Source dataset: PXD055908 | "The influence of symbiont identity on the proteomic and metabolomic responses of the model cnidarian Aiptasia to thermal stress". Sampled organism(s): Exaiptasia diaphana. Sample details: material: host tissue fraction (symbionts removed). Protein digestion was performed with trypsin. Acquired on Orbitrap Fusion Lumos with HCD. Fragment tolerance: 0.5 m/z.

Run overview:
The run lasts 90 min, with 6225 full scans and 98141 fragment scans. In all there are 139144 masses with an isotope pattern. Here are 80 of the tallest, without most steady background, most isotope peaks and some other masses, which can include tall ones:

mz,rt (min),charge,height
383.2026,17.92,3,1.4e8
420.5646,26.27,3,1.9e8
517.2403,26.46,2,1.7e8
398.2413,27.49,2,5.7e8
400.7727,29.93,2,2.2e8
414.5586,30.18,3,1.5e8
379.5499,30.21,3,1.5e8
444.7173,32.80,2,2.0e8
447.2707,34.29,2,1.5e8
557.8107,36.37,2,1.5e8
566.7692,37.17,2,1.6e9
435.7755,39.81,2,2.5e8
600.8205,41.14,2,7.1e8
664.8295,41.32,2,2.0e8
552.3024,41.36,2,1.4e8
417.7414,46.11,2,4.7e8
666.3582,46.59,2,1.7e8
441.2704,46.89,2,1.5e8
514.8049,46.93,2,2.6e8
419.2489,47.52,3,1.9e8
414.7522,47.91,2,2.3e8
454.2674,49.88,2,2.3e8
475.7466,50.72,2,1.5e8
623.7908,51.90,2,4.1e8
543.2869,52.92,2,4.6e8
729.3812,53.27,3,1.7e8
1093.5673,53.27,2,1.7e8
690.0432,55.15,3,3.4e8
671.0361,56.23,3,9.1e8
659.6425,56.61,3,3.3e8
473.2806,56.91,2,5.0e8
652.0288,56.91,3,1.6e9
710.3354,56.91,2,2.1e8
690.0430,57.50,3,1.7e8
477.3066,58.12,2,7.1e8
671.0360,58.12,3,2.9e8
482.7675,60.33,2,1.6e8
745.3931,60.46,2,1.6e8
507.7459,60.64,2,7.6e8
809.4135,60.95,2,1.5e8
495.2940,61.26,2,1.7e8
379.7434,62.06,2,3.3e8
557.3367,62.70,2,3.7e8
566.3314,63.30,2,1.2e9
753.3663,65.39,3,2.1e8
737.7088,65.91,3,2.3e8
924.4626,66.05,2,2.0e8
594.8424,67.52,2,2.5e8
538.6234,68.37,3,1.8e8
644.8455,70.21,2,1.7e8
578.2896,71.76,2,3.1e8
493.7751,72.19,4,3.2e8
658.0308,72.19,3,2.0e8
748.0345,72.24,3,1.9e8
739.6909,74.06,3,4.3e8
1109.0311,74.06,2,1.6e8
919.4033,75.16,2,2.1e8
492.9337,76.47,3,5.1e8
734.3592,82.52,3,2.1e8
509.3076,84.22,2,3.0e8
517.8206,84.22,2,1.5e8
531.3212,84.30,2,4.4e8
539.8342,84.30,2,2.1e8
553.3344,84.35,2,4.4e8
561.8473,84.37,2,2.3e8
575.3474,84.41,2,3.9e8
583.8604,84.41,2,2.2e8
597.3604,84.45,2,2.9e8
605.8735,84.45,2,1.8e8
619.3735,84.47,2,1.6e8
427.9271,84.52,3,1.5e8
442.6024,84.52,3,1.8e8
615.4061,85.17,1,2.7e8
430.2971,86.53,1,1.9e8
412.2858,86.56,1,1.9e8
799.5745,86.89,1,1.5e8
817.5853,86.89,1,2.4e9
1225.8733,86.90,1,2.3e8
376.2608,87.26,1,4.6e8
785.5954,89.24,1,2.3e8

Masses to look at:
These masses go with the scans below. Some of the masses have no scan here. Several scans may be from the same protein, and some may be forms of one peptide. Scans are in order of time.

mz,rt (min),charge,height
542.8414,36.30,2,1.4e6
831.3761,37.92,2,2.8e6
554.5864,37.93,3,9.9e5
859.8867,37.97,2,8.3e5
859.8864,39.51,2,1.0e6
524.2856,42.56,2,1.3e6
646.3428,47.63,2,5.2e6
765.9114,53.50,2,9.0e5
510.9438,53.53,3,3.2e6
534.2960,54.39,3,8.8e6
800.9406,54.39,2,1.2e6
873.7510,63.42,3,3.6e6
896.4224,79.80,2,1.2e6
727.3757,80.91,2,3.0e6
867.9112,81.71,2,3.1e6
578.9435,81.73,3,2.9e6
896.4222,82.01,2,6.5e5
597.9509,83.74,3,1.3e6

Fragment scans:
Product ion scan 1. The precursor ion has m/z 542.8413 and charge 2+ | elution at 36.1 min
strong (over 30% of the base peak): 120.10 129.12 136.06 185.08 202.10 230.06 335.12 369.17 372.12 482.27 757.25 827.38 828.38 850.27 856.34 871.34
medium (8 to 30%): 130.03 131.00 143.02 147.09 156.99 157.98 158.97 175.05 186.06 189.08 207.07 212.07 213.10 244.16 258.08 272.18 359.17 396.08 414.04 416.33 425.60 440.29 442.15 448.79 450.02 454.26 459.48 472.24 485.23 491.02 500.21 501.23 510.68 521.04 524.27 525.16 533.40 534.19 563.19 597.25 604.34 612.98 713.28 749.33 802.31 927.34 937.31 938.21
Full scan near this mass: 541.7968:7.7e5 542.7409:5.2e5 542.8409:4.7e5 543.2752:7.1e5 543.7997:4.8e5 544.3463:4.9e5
Best match: (cam)-TVTIKLPQK (moderate)
Explained peaks:
m/z 147.09: y_1
m/z 158.97: b_1
m/z 230.06: a_2
m/z 258.08: b_2
m/z 359.17: b_3
m/z 372.12: y_3
m/z 472.24: b_4
m/z 485.23: y_4
m/z 713.28: b_6
m/z 827.38: y_7

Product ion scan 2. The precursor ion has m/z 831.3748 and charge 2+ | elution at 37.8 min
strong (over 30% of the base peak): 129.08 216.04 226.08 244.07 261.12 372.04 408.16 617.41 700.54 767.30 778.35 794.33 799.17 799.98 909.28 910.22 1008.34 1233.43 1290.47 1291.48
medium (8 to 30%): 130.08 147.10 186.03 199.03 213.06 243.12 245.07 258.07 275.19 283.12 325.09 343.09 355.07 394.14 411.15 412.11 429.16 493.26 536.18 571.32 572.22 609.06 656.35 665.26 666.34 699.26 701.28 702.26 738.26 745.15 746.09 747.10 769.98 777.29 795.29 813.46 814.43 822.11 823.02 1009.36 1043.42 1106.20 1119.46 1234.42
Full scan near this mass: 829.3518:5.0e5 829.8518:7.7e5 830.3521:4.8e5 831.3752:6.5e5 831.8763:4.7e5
Best match: NEQGPQVDEEQFNK (very strong)
Explained peaks:
m/z 129.08: y_1-18
m/z 147.10: y_1
m/z 216.04: a_2
m/z 226.08: b_2-18
m/z 243.12: y_2-18
m/z 244.07: b_2
m/z 261.12: y_2
m/z 355.07: b_3-17
m/z 372.04: b_3
m/z 408.16: y_3
m/z 411.15: b_4-18
m/z 429.16: b_4
m/z 536.18: y_4
m/z 617.41: y_10^2
m/z 665.26: y_5
m/z 777.29: y_6-17
m/z 794.33: y_6
m/z 795.29: y_6 M+1
m/z 822.11: prec-18^2
m/z 909.28: y_7
m/z 910.22: y_7 M+1
m/z 1008.34: y_8
m/z 1009.36: y_8 M+1
m/z 1119.46: y_9-17
m/z 1233.43: y_10
m/z 1234.42: y_10 M+1
m/z 1290.47: y_11
m/z 1291.48: y_11 M+1

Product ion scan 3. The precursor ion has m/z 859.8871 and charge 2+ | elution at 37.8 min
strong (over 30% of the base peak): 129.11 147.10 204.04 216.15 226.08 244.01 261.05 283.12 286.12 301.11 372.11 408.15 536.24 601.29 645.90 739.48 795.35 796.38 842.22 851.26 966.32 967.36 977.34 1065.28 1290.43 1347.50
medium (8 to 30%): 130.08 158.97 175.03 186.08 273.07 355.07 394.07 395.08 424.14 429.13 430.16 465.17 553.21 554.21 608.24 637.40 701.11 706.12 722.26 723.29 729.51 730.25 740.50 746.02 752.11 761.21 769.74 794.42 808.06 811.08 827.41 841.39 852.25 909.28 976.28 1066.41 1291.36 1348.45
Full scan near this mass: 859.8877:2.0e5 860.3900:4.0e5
Relative to scan 2, the neutral mass is about 57.02 Da heavier. Shared peaks include that scan's b_2, b_3, b_4, y_1, y_2, y_3 and y_4. Moved by the same mass, divided by the ion's charge: that scan's y_5 to 722.26, y_7 to 966.32, y_8 to 1065.28, y_10 to 1290.43, y_10^2 to 645.90.
Best match: NEQGPQVDEE(cam)QFNK (moderate); else NEQGPQVDE(cam)EQFNK (very weak)
The fragments leave the site open.
Explained peaks, assuming the first:
m/z 129.11: y_1-18
m/z 147.10: y_1
m/z 216.15: a_2
m/z 226.08: b_2-18
m/z 244.01: b_2
m/z 261.05: y_2
m/z 355.07: b_3-17
m/z 372.11: b_3
m/z 408.15: y_3
m/z 429.13: b_4
m/z 536.24: y_4
m/z 645.90: y_10^2
m/z 722.26: y_5
m/z 966.32: y_7
m/z 967.36: y_7 M+1
m/z 1065.28: y_8
m/z 1066.41: y_8 M+1
m/z 1290.43: y_10
m/z 1291.36: y_10 M+1
m/z 1347.50: y_11
m/z 1348.45: y_11 M+1

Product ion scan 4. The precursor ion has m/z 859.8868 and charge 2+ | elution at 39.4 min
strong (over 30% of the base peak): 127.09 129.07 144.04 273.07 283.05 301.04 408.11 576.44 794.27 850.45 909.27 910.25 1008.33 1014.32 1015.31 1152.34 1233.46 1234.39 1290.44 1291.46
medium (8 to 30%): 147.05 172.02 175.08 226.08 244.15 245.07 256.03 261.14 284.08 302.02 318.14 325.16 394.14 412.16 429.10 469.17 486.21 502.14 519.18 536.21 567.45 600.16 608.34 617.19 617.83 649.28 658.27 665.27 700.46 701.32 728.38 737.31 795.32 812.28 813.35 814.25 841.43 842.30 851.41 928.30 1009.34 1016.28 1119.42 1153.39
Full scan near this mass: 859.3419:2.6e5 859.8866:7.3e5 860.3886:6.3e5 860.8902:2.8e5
Best match: NE(cam)QGPQVDEEQFNK (weak); else (cam)-NEQGPQVDEEQFNK (very weak)
The fragments leave the site open.
Explained peaks, assuming the first:
m/z 129.07: y_1-18
m/z 147.05: y_1
m/z 261.14: y_2
m/z 273.07: a_2
m/z 283.05: b_2-18
m/z 301.04: b_2
m/z 408.11: y_3
m/z 412.16: b_3-17
m/z 429.10: b_3
m/z 469.17: b_4-17
m/z 486.21: b_4
m/z 519.18: y_4-17
m/z 536.21: y_4
m/z 608.34: y_10-18^2
m/z 617.19: y_10^2
m/z 665.27: y_5
m/z 794.27: y_6
m/z 850.45: prec-18^2
m/z 909.27: y_7
m/z 910.25: y_7 M+1
m/z 1008.33: y_8
m/z 1009.34: y_8 M+1
m/z 1119.42: y_9-17
m/z 1233.46: y_10
m/z 1234.39: y_10 M+1
m/z 1290.44: y_11
m/z 1291.46: y_11 M+1

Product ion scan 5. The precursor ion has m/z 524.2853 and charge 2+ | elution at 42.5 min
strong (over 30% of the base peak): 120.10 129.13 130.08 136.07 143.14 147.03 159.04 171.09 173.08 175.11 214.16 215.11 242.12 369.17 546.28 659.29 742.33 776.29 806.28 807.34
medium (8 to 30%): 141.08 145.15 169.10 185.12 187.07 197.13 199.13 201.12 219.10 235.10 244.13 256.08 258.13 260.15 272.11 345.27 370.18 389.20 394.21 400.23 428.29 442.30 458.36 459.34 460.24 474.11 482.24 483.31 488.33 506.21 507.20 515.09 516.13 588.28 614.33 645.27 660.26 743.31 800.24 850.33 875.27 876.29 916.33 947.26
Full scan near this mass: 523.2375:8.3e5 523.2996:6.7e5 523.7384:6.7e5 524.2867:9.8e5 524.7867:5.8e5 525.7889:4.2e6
Best match: (cam)-ALM(ox)LSNGLR (strong)
Explained peaks:
m/z 129.13: b_1
m/z 175.11: y_1
m/z 214.16: a_2
m/z 242.12: b_2
m/z 345.27: y_3
m/z 389.20: b_3
m/z 546.28: y_5
m/z 659.29: y_6
m/z 660.26: y_6 M+1
m/z 742.33: b_7-18
m/z 806.28: y_7
m/z 807.34: y_7 M+1

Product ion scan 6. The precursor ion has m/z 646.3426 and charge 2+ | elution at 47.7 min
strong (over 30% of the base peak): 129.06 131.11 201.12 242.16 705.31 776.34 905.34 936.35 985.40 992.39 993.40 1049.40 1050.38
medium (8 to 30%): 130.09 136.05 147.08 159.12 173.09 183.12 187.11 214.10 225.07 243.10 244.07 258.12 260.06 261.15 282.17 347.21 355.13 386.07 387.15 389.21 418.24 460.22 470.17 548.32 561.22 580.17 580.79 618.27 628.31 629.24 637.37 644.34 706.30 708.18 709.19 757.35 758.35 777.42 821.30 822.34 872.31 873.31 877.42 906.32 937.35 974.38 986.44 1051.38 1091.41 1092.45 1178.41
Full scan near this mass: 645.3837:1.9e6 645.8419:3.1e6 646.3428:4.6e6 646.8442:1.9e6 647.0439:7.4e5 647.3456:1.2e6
Best match: LSVSEASAEASIK (very strong)
Explained peaks:
m/z 129.06: y_1-18
m/z 147.08: y_1
m/z 173.09: a_2
m/z 183.12: b_2-18
m/z 201.12: b_2
m/z 242.16: y_2-18
m/z 260.06: y_2
m/z 282.17: b_3-18
m/z 347.21: y_3
m/z 387.15: b_4
m/z 418.24: y_4
m/z 618.27: y_6
m/z 637.37: prec-18^2
m/z 705.31: y_7
m/z 706.30: y_7 M+1
m/z 776.34: y_8
m/z 777.42: y_8 M+1
m/z 905.34: y_9
m/z 906.32: y_9 M+1
m/z 974.38: y_10-18
m/z 992.39: y_10
m/z 993.40: y_10 M+1
m/z 1091.41: y_11
m/z 1092.45: y_11 M+1
m/z 1178.41: y_12

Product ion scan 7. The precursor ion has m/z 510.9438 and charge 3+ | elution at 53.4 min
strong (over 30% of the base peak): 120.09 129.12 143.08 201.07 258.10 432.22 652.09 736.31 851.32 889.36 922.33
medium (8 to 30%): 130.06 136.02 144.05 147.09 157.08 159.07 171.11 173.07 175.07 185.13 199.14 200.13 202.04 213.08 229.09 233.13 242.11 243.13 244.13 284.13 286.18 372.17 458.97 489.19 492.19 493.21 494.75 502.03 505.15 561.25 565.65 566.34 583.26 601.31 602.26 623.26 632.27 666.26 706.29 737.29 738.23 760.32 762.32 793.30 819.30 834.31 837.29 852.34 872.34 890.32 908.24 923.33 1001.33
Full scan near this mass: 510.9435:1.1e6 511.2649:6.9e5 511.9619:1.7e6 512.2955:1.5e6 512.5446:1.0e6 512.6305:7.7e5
Best match: DLTALKEQAEGVTR (very strong)
Explained peaks:
m/z 157.08: y_1-18
m/z 175.07: y_1
m/z 201.07: a_2
m/z 229.09: b_2
m/z 432.22: y_4
m/z 505.15: prec-18^3
m/z 561.25: y_5
m/z 565.65: y_10^2
m/z 601.31: y_11^2
m/z 632.27: y_6
m/z 652.09: y_12^2
m/z 760.32: y_7
m/z 889.36: y_8
m/z 890.32: y_8 M+1

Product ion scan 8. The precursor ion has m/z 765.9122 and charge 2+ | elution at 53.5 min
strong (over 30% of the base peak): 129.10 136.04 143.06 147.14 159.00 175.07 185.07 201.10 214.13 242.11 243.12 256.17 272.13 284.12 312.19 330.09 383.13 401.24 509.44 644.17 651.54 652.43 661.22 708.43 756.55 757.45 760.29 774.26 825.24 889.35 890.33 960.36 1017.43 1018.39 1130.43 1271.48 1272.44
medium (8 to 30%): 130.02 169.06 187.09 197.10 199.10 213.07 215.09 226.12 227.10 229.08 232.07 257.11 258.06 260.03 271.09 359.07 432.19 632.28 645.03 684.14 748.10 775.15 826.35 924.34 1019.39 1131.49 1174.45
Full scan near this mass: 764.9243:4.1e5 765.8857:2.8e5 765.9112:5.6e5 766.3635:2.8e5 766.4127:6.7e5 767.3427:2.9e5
The same neutral mass as scan 7, in a different charge state and at about the same time. Recurring here: that scan's b_2, y_1, y_4, y_6, y_7 and y_8.
Best match: DLTALKEQAEGVTR (very strong)
Explained peaks:
m/z 175.07: y_1
m/z 201.10: a_2
m/z 229.08: b_2
m/z 330.09: b_3
m/z 383.13: b_4-18
m/z 401.24: b_4
m/z 432.19: y_4
m/z 509.44: y_9^2
m/z 632.28: y_6
m/z 708.43: y_13^2
m/z 756.55: prec-18^2
m/z 760.29: y_7
m/z 889.35: y_8
m/z 890.33: y_8 M+1
m/z 1017.43: y_9
m/z 1018.39: y_9 M+1
m/z 1130.43: y_10
m/z 1131.49: y_10 M+1

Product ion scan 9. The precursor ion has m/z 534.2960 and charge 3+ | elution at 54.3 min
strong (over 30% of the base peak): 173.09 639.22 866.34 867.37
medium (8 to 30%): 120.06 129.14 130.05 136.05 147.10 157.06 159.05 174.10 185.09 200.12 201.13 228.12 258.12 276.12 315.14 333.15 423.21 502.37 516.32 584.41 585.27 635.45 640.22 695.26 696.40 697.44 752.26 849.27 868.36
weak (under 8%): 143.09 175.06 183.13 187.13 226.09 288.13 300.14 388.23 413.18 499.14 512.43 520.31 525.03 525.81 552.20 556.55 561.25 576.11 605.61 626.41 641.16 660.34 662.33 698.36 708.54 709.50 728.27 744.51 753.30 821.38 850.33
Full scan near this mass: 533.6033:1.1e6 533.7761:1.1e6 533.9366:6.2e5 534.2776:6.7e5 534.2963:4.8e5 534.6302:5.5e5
Best match: IAFTGSTEVGHIIQK (very strong)
Explained peaks:
m/z 120.06: immonium F
m/z 129.14: y_1-18
m/z 147.10: y_1
m/z 157.06: a_2
m/z 185.09: b_2
m/z 258.12: y_2-17
m/z 388.23: y_3
m/z 556.55: y_10^2
m/z 635.45: y_12^2
m/z 660.34: b_7-18
m/z 695.26: y_6
m/z 744.51: y_14^2

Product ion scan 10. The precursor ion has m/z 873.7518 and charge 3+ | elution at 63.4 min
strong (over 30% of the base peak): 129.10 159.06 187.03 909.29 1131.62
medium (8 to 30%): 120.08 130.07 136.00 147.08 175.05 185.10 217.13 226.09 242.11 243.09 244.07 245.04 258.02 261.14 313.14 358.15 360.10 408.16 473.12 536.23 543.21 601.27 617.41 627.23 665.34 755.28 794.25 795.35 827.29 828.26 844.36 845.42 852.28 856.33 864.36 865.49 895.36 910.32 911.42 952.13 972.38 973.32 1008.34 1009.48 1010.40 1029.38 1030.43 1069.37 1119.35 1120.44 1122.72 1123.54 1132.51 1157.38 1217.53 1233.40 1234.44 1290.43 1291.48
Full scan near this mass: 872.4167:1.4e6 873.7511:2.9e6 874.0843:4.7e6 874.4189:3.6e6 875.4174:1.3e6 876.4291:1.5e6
Compared with scan 2, the neutral mass is about 957.50 Da heavier. Recurring here: that scan's y_3, y_4, y_6, y_7, y_8, y_10, y_10^2 and y_11.
Best match: SVGNPFDLKNEQGPQVDEEQFNK (very strong)
Explained peaks:
m/z 120.08: immonium F
m/z 129.10: y_1-18
m/z 147.08: y_1
m/z 159.06: a_2
m/z 187.03: b_2
m/z 226.09: b_3-18
m/z 243.09: y_2-18
m/z 244.07: b_3
m/z 261.14: y_2
m/z 358.15: b_4
m/z 408.16: y_3
m/z 536.23: y_4
m/z 601.27: b_11^2
m/z 617.41: y_10^2
m/z 665.34: b_12^2 or y_5
m/z 794.25: y_6
m/z 795.35: y_6 M+1
m/z 856.33: b_16^2
m/z 895.36: y_15^2
m/z 909.29: y_7
m/z 910.32: y_7 M+1
m/z 952.13: y_16^2
m/z 1008.34: y_8
m/z 1131.62: y_19^2
m/z 1233.40: y_10
m/z 1234.44: y_10 M+1
m/z 1290.43: y_11
m/z 1291.48: y_11 M+1

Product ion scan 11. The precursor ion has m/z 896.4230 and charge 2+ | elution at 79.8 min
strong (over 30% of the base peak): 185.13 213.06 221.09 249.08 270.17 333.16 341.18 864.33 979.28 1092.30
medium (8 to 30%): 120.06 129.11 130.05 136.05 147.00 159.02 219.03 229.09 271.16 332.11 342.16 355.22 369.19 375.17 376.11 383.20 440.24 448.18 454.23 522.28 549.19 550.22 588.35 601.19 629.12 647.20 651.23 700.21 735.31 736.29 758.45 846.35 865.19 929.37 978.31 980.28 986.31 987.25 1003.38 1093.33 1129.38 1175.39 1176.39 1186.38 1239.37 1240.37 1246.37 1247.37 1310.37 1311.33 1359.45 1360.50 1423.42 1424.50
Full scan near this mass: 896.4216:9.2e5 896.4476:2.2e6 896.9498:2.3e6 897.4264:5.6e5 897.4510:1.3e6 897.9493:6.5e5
Best match: unassigned

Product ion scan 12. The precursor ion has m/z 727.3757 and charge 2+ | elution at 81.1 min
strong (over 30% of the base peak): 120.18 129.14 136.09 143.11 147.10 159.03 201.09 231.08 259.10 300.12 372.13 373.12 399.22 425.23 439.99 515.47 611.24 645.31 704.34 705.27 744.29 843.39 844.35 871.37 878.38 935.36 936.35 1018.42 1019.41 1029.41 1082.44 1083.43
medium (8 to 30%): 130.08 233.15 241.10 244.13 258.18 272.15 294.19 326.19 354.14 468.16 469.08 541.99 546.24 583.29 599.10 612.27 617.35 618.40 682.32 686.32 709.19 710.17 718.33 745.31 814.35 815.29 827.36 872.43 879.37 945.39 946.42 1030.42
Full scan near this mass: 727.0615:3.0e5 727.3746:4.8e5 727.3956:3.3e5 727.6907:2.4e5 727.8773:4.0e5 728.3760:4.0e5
Best match: EEIFGPVM(ox)QIFK (very strong)
Explained peaks:
m/z 120.18: immonium F
m/z 147.10: y_1
m/z 231.08: a_2
m/z 241.10: b_2-18
m/z 259.10: b_2
m/z 294.19: y_2
m/z 354.14: b_3-18
m/z 372.13: b_3
m/z 439.99: y_7^2
m/z 468.16: y_8^2
m/z 541.99: y_9^2
m/z 682.32: y_5
m/z 718.33: prec-18^2
m/z 878.38: y_7
m/z 879.37: y_7 M+1
m/z 935.36: y_8
m/z 936.35: y_8 M+1
m/z 1029.41: b_9-18
m/z 1030.42: b_9-18 M+1
m/z 1082.44: y_9
m/z 1083.43: y_9 M+1

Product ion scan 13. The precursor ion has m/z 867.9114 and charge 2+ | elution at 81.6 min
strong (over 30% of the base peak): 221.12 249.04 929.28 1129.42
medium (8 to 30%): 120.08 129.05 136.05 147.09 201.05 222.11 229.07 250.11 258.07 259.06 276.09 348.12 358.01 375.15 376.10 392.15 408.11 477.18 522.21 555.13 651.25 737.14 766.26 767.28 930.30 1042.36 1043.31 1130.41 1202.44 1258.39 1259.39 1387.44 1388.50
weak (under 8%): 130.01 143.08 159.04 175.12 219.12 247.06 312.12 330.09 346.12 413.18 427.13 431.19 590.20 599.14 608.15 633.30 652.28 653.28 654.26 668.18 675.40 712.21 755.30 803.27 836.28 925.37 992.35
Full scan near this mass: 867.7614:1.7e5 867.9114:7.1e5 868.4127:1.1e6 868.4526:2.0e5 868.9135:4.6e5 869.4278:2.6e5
Best match: TFVEESIYDEFVEK (very strong)
Explained peaks:
m/z 120.08: immonium F
m/z 129.05: y_1-18
m/z 136.05: immonium Y
m/z 147.09: y_1
m/z 221.12: a_2
m/z 249.04: b_2
m/z 258.07: y_2-18
m/z 259.06: y_2-17
m/z 276.09: y_2
m/z 330.09: b_3-18
m/z 348.12: b_3
m/z 375.15: y_3
m/z 477.18: b_4
m/z 522.21: y_4
m/z 633.30: y_5-18
m/z 651.25: y_5
m/z 652.28: y_5 M+1
m/z 766.26: y_6
m/z 767.28: y_6 M+1
m/z 929.28: y_7
m/z 930.30: y_7 M+1
m/z 1042.36: y_8
m/z 1043.31: y_8 M+1
m/z 1129.42: y_9
m/z 1130.41: y_9 M+1
m/z 1258.39: y_10
m/z 1259.39: y_10 M+1
m/z 1387.44: y_11
m/z 1388.50: y_11 M+1

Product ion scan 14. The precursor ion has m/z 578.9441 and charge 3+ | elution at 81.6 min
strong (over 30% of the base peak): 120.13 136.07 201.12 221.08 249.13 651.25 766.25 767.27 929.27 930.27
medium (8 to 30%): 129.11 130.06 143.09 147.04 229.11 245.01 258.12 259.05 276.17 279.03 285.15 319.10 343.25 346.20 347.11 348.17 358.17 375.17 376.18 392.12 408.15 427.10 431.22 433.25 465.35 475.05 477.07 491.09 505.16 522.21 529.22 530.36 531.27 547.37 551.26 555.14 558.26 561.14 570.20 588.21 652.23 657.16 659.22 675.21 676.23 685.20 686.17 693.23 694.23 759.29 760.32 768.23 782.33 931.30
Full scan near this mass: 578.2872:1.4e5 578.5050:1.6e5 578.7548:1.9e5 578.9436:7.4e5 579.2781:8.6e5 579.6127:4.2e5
The same neutral mass as scan 13, in a different charge state and at about the same time. The peaks in common include that scan's b_4, y_1, y_2, y_3, y_4, y_5, y_6 and y_7.
Best match: TFVEESIYDEFVEK (very strong)
Explained peaks:
m/z 120.13: immonium F
m/z 136.07: immonium Y
m/z 147.04: y_1
m/z 221.08: a_2
m/z 249.13: b_2
m/z 258.12: y_2-18
m/z 276.17: y_2
m/z 358.17: y_3-17
m/z 375.17: y_3
m/z 465.35: y_7^2
m/z 477.07: b_4
m/z 505.16: y_4-17
m/z 522.21: y_4
m/z 588.21: b_5-18
m/z 651.25: y_5
m/z 652.23: y_5 M+1
m/z 675.21: b_6-18
m/z 676.23: b_6-18 M+1
m/z 693.23: b_6
m/z 766.25: y_6
m/z 767.27: y_6 M+1
m/z 929.27: y_7
m/z 930.27: y_7 M+1

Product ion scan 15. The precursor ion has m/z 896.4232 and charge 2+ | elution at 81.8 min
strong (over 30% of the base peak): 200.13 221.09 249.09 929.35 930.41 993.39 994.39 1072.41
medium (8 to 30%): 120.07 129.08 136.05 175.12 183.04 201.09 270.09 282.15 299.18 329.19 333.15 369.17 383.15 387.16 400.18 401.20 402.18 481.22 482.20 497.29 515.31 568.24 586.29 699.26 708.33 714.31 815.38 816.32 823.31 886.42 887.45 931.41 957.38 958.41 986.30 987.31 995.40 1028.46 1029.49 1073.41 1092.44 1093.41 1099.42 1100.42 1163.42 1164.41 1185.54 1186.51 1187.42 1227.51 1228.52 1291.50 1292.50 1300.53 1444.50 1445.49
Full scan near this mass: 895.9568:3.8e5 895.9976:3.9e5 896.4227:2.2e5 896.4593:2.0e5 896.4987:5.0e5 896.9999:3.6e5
Best match: TFVEESIYDEFVE(cam)K (very weak)
Explained peaks:
m/z 120.07: immonium F
m/z 129.08: y_1-18
m/z 136.05: immonium Y
m/z 221.09: a_2
m/z 249.09: b_2
m/z 333.15: y_2
m/z 708.33: y_5
m/z 823.31: y_6
m/z 986.30: y_7
m/z 987.31: y_7 M+1
m/z 1099.42: y_8
m/z 1100.42: y_8 M+1
m/z 1186.51: y_9
m/z 1187.42: y_9 M+1
m/z 1444.50: y_11
m/z 1445.49: y_11 M+1

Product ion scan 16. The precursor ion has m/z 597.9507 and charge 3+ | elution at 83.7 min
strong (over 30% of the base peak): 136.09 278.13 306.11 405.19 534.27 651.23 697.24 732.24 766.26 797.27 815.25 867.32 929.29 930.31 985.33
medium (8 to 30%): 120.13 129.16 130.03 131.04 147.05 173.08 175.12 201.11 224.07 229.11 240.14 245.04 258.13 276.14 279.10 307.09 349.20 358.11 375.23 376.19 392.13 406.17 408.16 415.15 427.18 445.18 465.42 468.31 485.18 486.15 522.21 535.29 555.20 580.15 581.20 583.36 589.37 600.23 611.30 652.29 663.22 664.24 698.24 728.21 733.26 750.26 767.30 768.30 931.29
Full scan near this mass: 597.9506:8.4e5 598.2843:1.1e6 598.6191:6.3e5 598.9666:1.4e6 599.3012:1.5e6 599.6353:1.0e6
Compared with scan 14, the neutral mass is about 57.02 Da heavier. Recurring here: scan 14's y_1, y_2, y_3, y_4, y_5, y_6, y_7 and y_7^2. Shifted by that mass: that scan's b_2 to 306.11, b_4 to 534.27, b_6 to 750.26.
Best match: (cam)-TFVEESIYDEFVEK (moderate)
Explained peaks:
m/z 120.13: immonium F
m/z 136.09: immonium Y
m/z 147.05: y_1
m/z 276.14: y_2
m/z 278.13: a_2
m/z 306.11: b_2
m/z 358.11: y_3-17
m/z 375.23: y_3
m/z 405.19: b_3
m/z 406.17: b_3 M+1
m/z 465.42: y_7^2
m/z 522.21: y_4
m/z 534.27: b_4
m/z 535.29: b_4 M+1
m/z 651.23: y_5
m/z 652.29: y_5 M+1
m/z 663.22: b_5
m/z 664.24: b_5 M+1
m/z 732.24: b_6-18
m/z 733.26: b_6-18 M+1
m/z 750.26: b_6
m/z 766.26: y_6
m/z 767.30: y_6 M+1
m/z 929.29: y_7
m/z 930.31: y_7 M+1

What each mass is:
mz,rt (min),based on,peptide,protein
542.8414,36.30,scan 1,(cam)-TVTIKLPQK (uncertain),"aldehyde dehydrogenase (NAD(+)) (A0A913Y8K8), if the peptide is right"
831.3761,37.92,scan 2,NEQGPQVDEEQFNK,aldehyde dehydrogenase (NAD(+)) (A0A913Y8K8)
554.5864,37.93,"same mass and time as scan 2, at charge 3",NEQGPQVDEEQFNK,aldehyde dehydrogenase (NAD(+)) (A0A913Y8K8)
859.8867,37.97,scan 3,NEQGPQVDEE(cam)QFNK (uncertain),"aldehyde dehydrogenase (NAD(+)) (A0A913Y8K8), if the peptide is right"
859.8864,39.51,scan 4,NE(cam)QGPQVDEEQFNK (only a guess),"aldehyde dehydrogenase (NAD(+)) (A0A913Y8K8), if the peptide is right"
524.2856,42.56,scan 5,(cam)-ALM(ox)LSNGLR,aldehyde dehydrogenase (NAD(+)) (A0A913Y8K8)
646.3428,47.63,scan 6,LSVSEASAEASIK,Endoplasmic reticulum transmembrane protein (A0A913XFW5)
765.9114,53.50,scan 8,DLTALKEQAEGVTR,Endoplasmic reticulum transmembrane protein (A0A913XFW5)
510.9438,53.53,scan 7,DLTALKEQAEGVTR,Endoplasmic reticulum transmembrane protein (A0A913XFW5)
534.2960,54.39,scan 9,IAFTGSTEVGHIIQK,aldehyde dehydrogenase (NAD(+)) (A0A913Y8K8)
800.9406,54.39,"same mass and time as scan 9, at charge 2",IAFTGSTEVGHIIQK,aldehyde dehydrogenase (NAD(+)) (A0A913Y8K8)
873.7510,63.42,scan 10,SVGNPFDLKNEQGPQVDEEQFNK,aldehyde dehydrogenase (NAD(+)) (A0A913Y8K8)
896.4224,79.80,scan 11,unknown,-
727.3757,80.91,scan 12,EEIFGPVM(ox)QIFK,aldehyde dehydrogenase (NAD(+)) (A0A913Y8K8)
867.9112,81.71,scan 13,TFVEESIYDEFVEK,aldehyde dehydrogenase (NAD(+)) (A0A913Y8K8)
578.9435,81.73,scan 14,TFVEESIYDEFVEK,aldehyde dehydrogenase (NAD(+)) (A0A913Y8K8)
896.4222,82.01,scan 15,TFVEESIYDEFVE(cam)K (only a guess),"aldehyde dehydrogenase (NAD(+)) (A0A913Y8K8), if the peptide is right"
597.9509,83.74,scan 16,(cam)-TFVEESIYDEFVEK (uncertain),"aldehyde dehydrogenase (NAD(+)) (A0A913Y8K8), if the peptide is right"

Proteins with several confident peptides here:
- Scans 2, 5, 9, 10, 12, 13 and 14: 6 peptides of aldehyde dehydrogenase (NAD(+)) (A0A913Y8K8). These scans cover residues 265-279, 332-345, 354-376, 422-433 and 463-471 of its 524 residues. Scans 1, 3, 4, 15 and 16 may belong here too.
- Scans 6, 7 and 8: 2 peptides of Endoplasmic reticulum transmembrane protein (A0A913XFW5). These scans cover residues 128-140 and 206-219 of its 245 residues.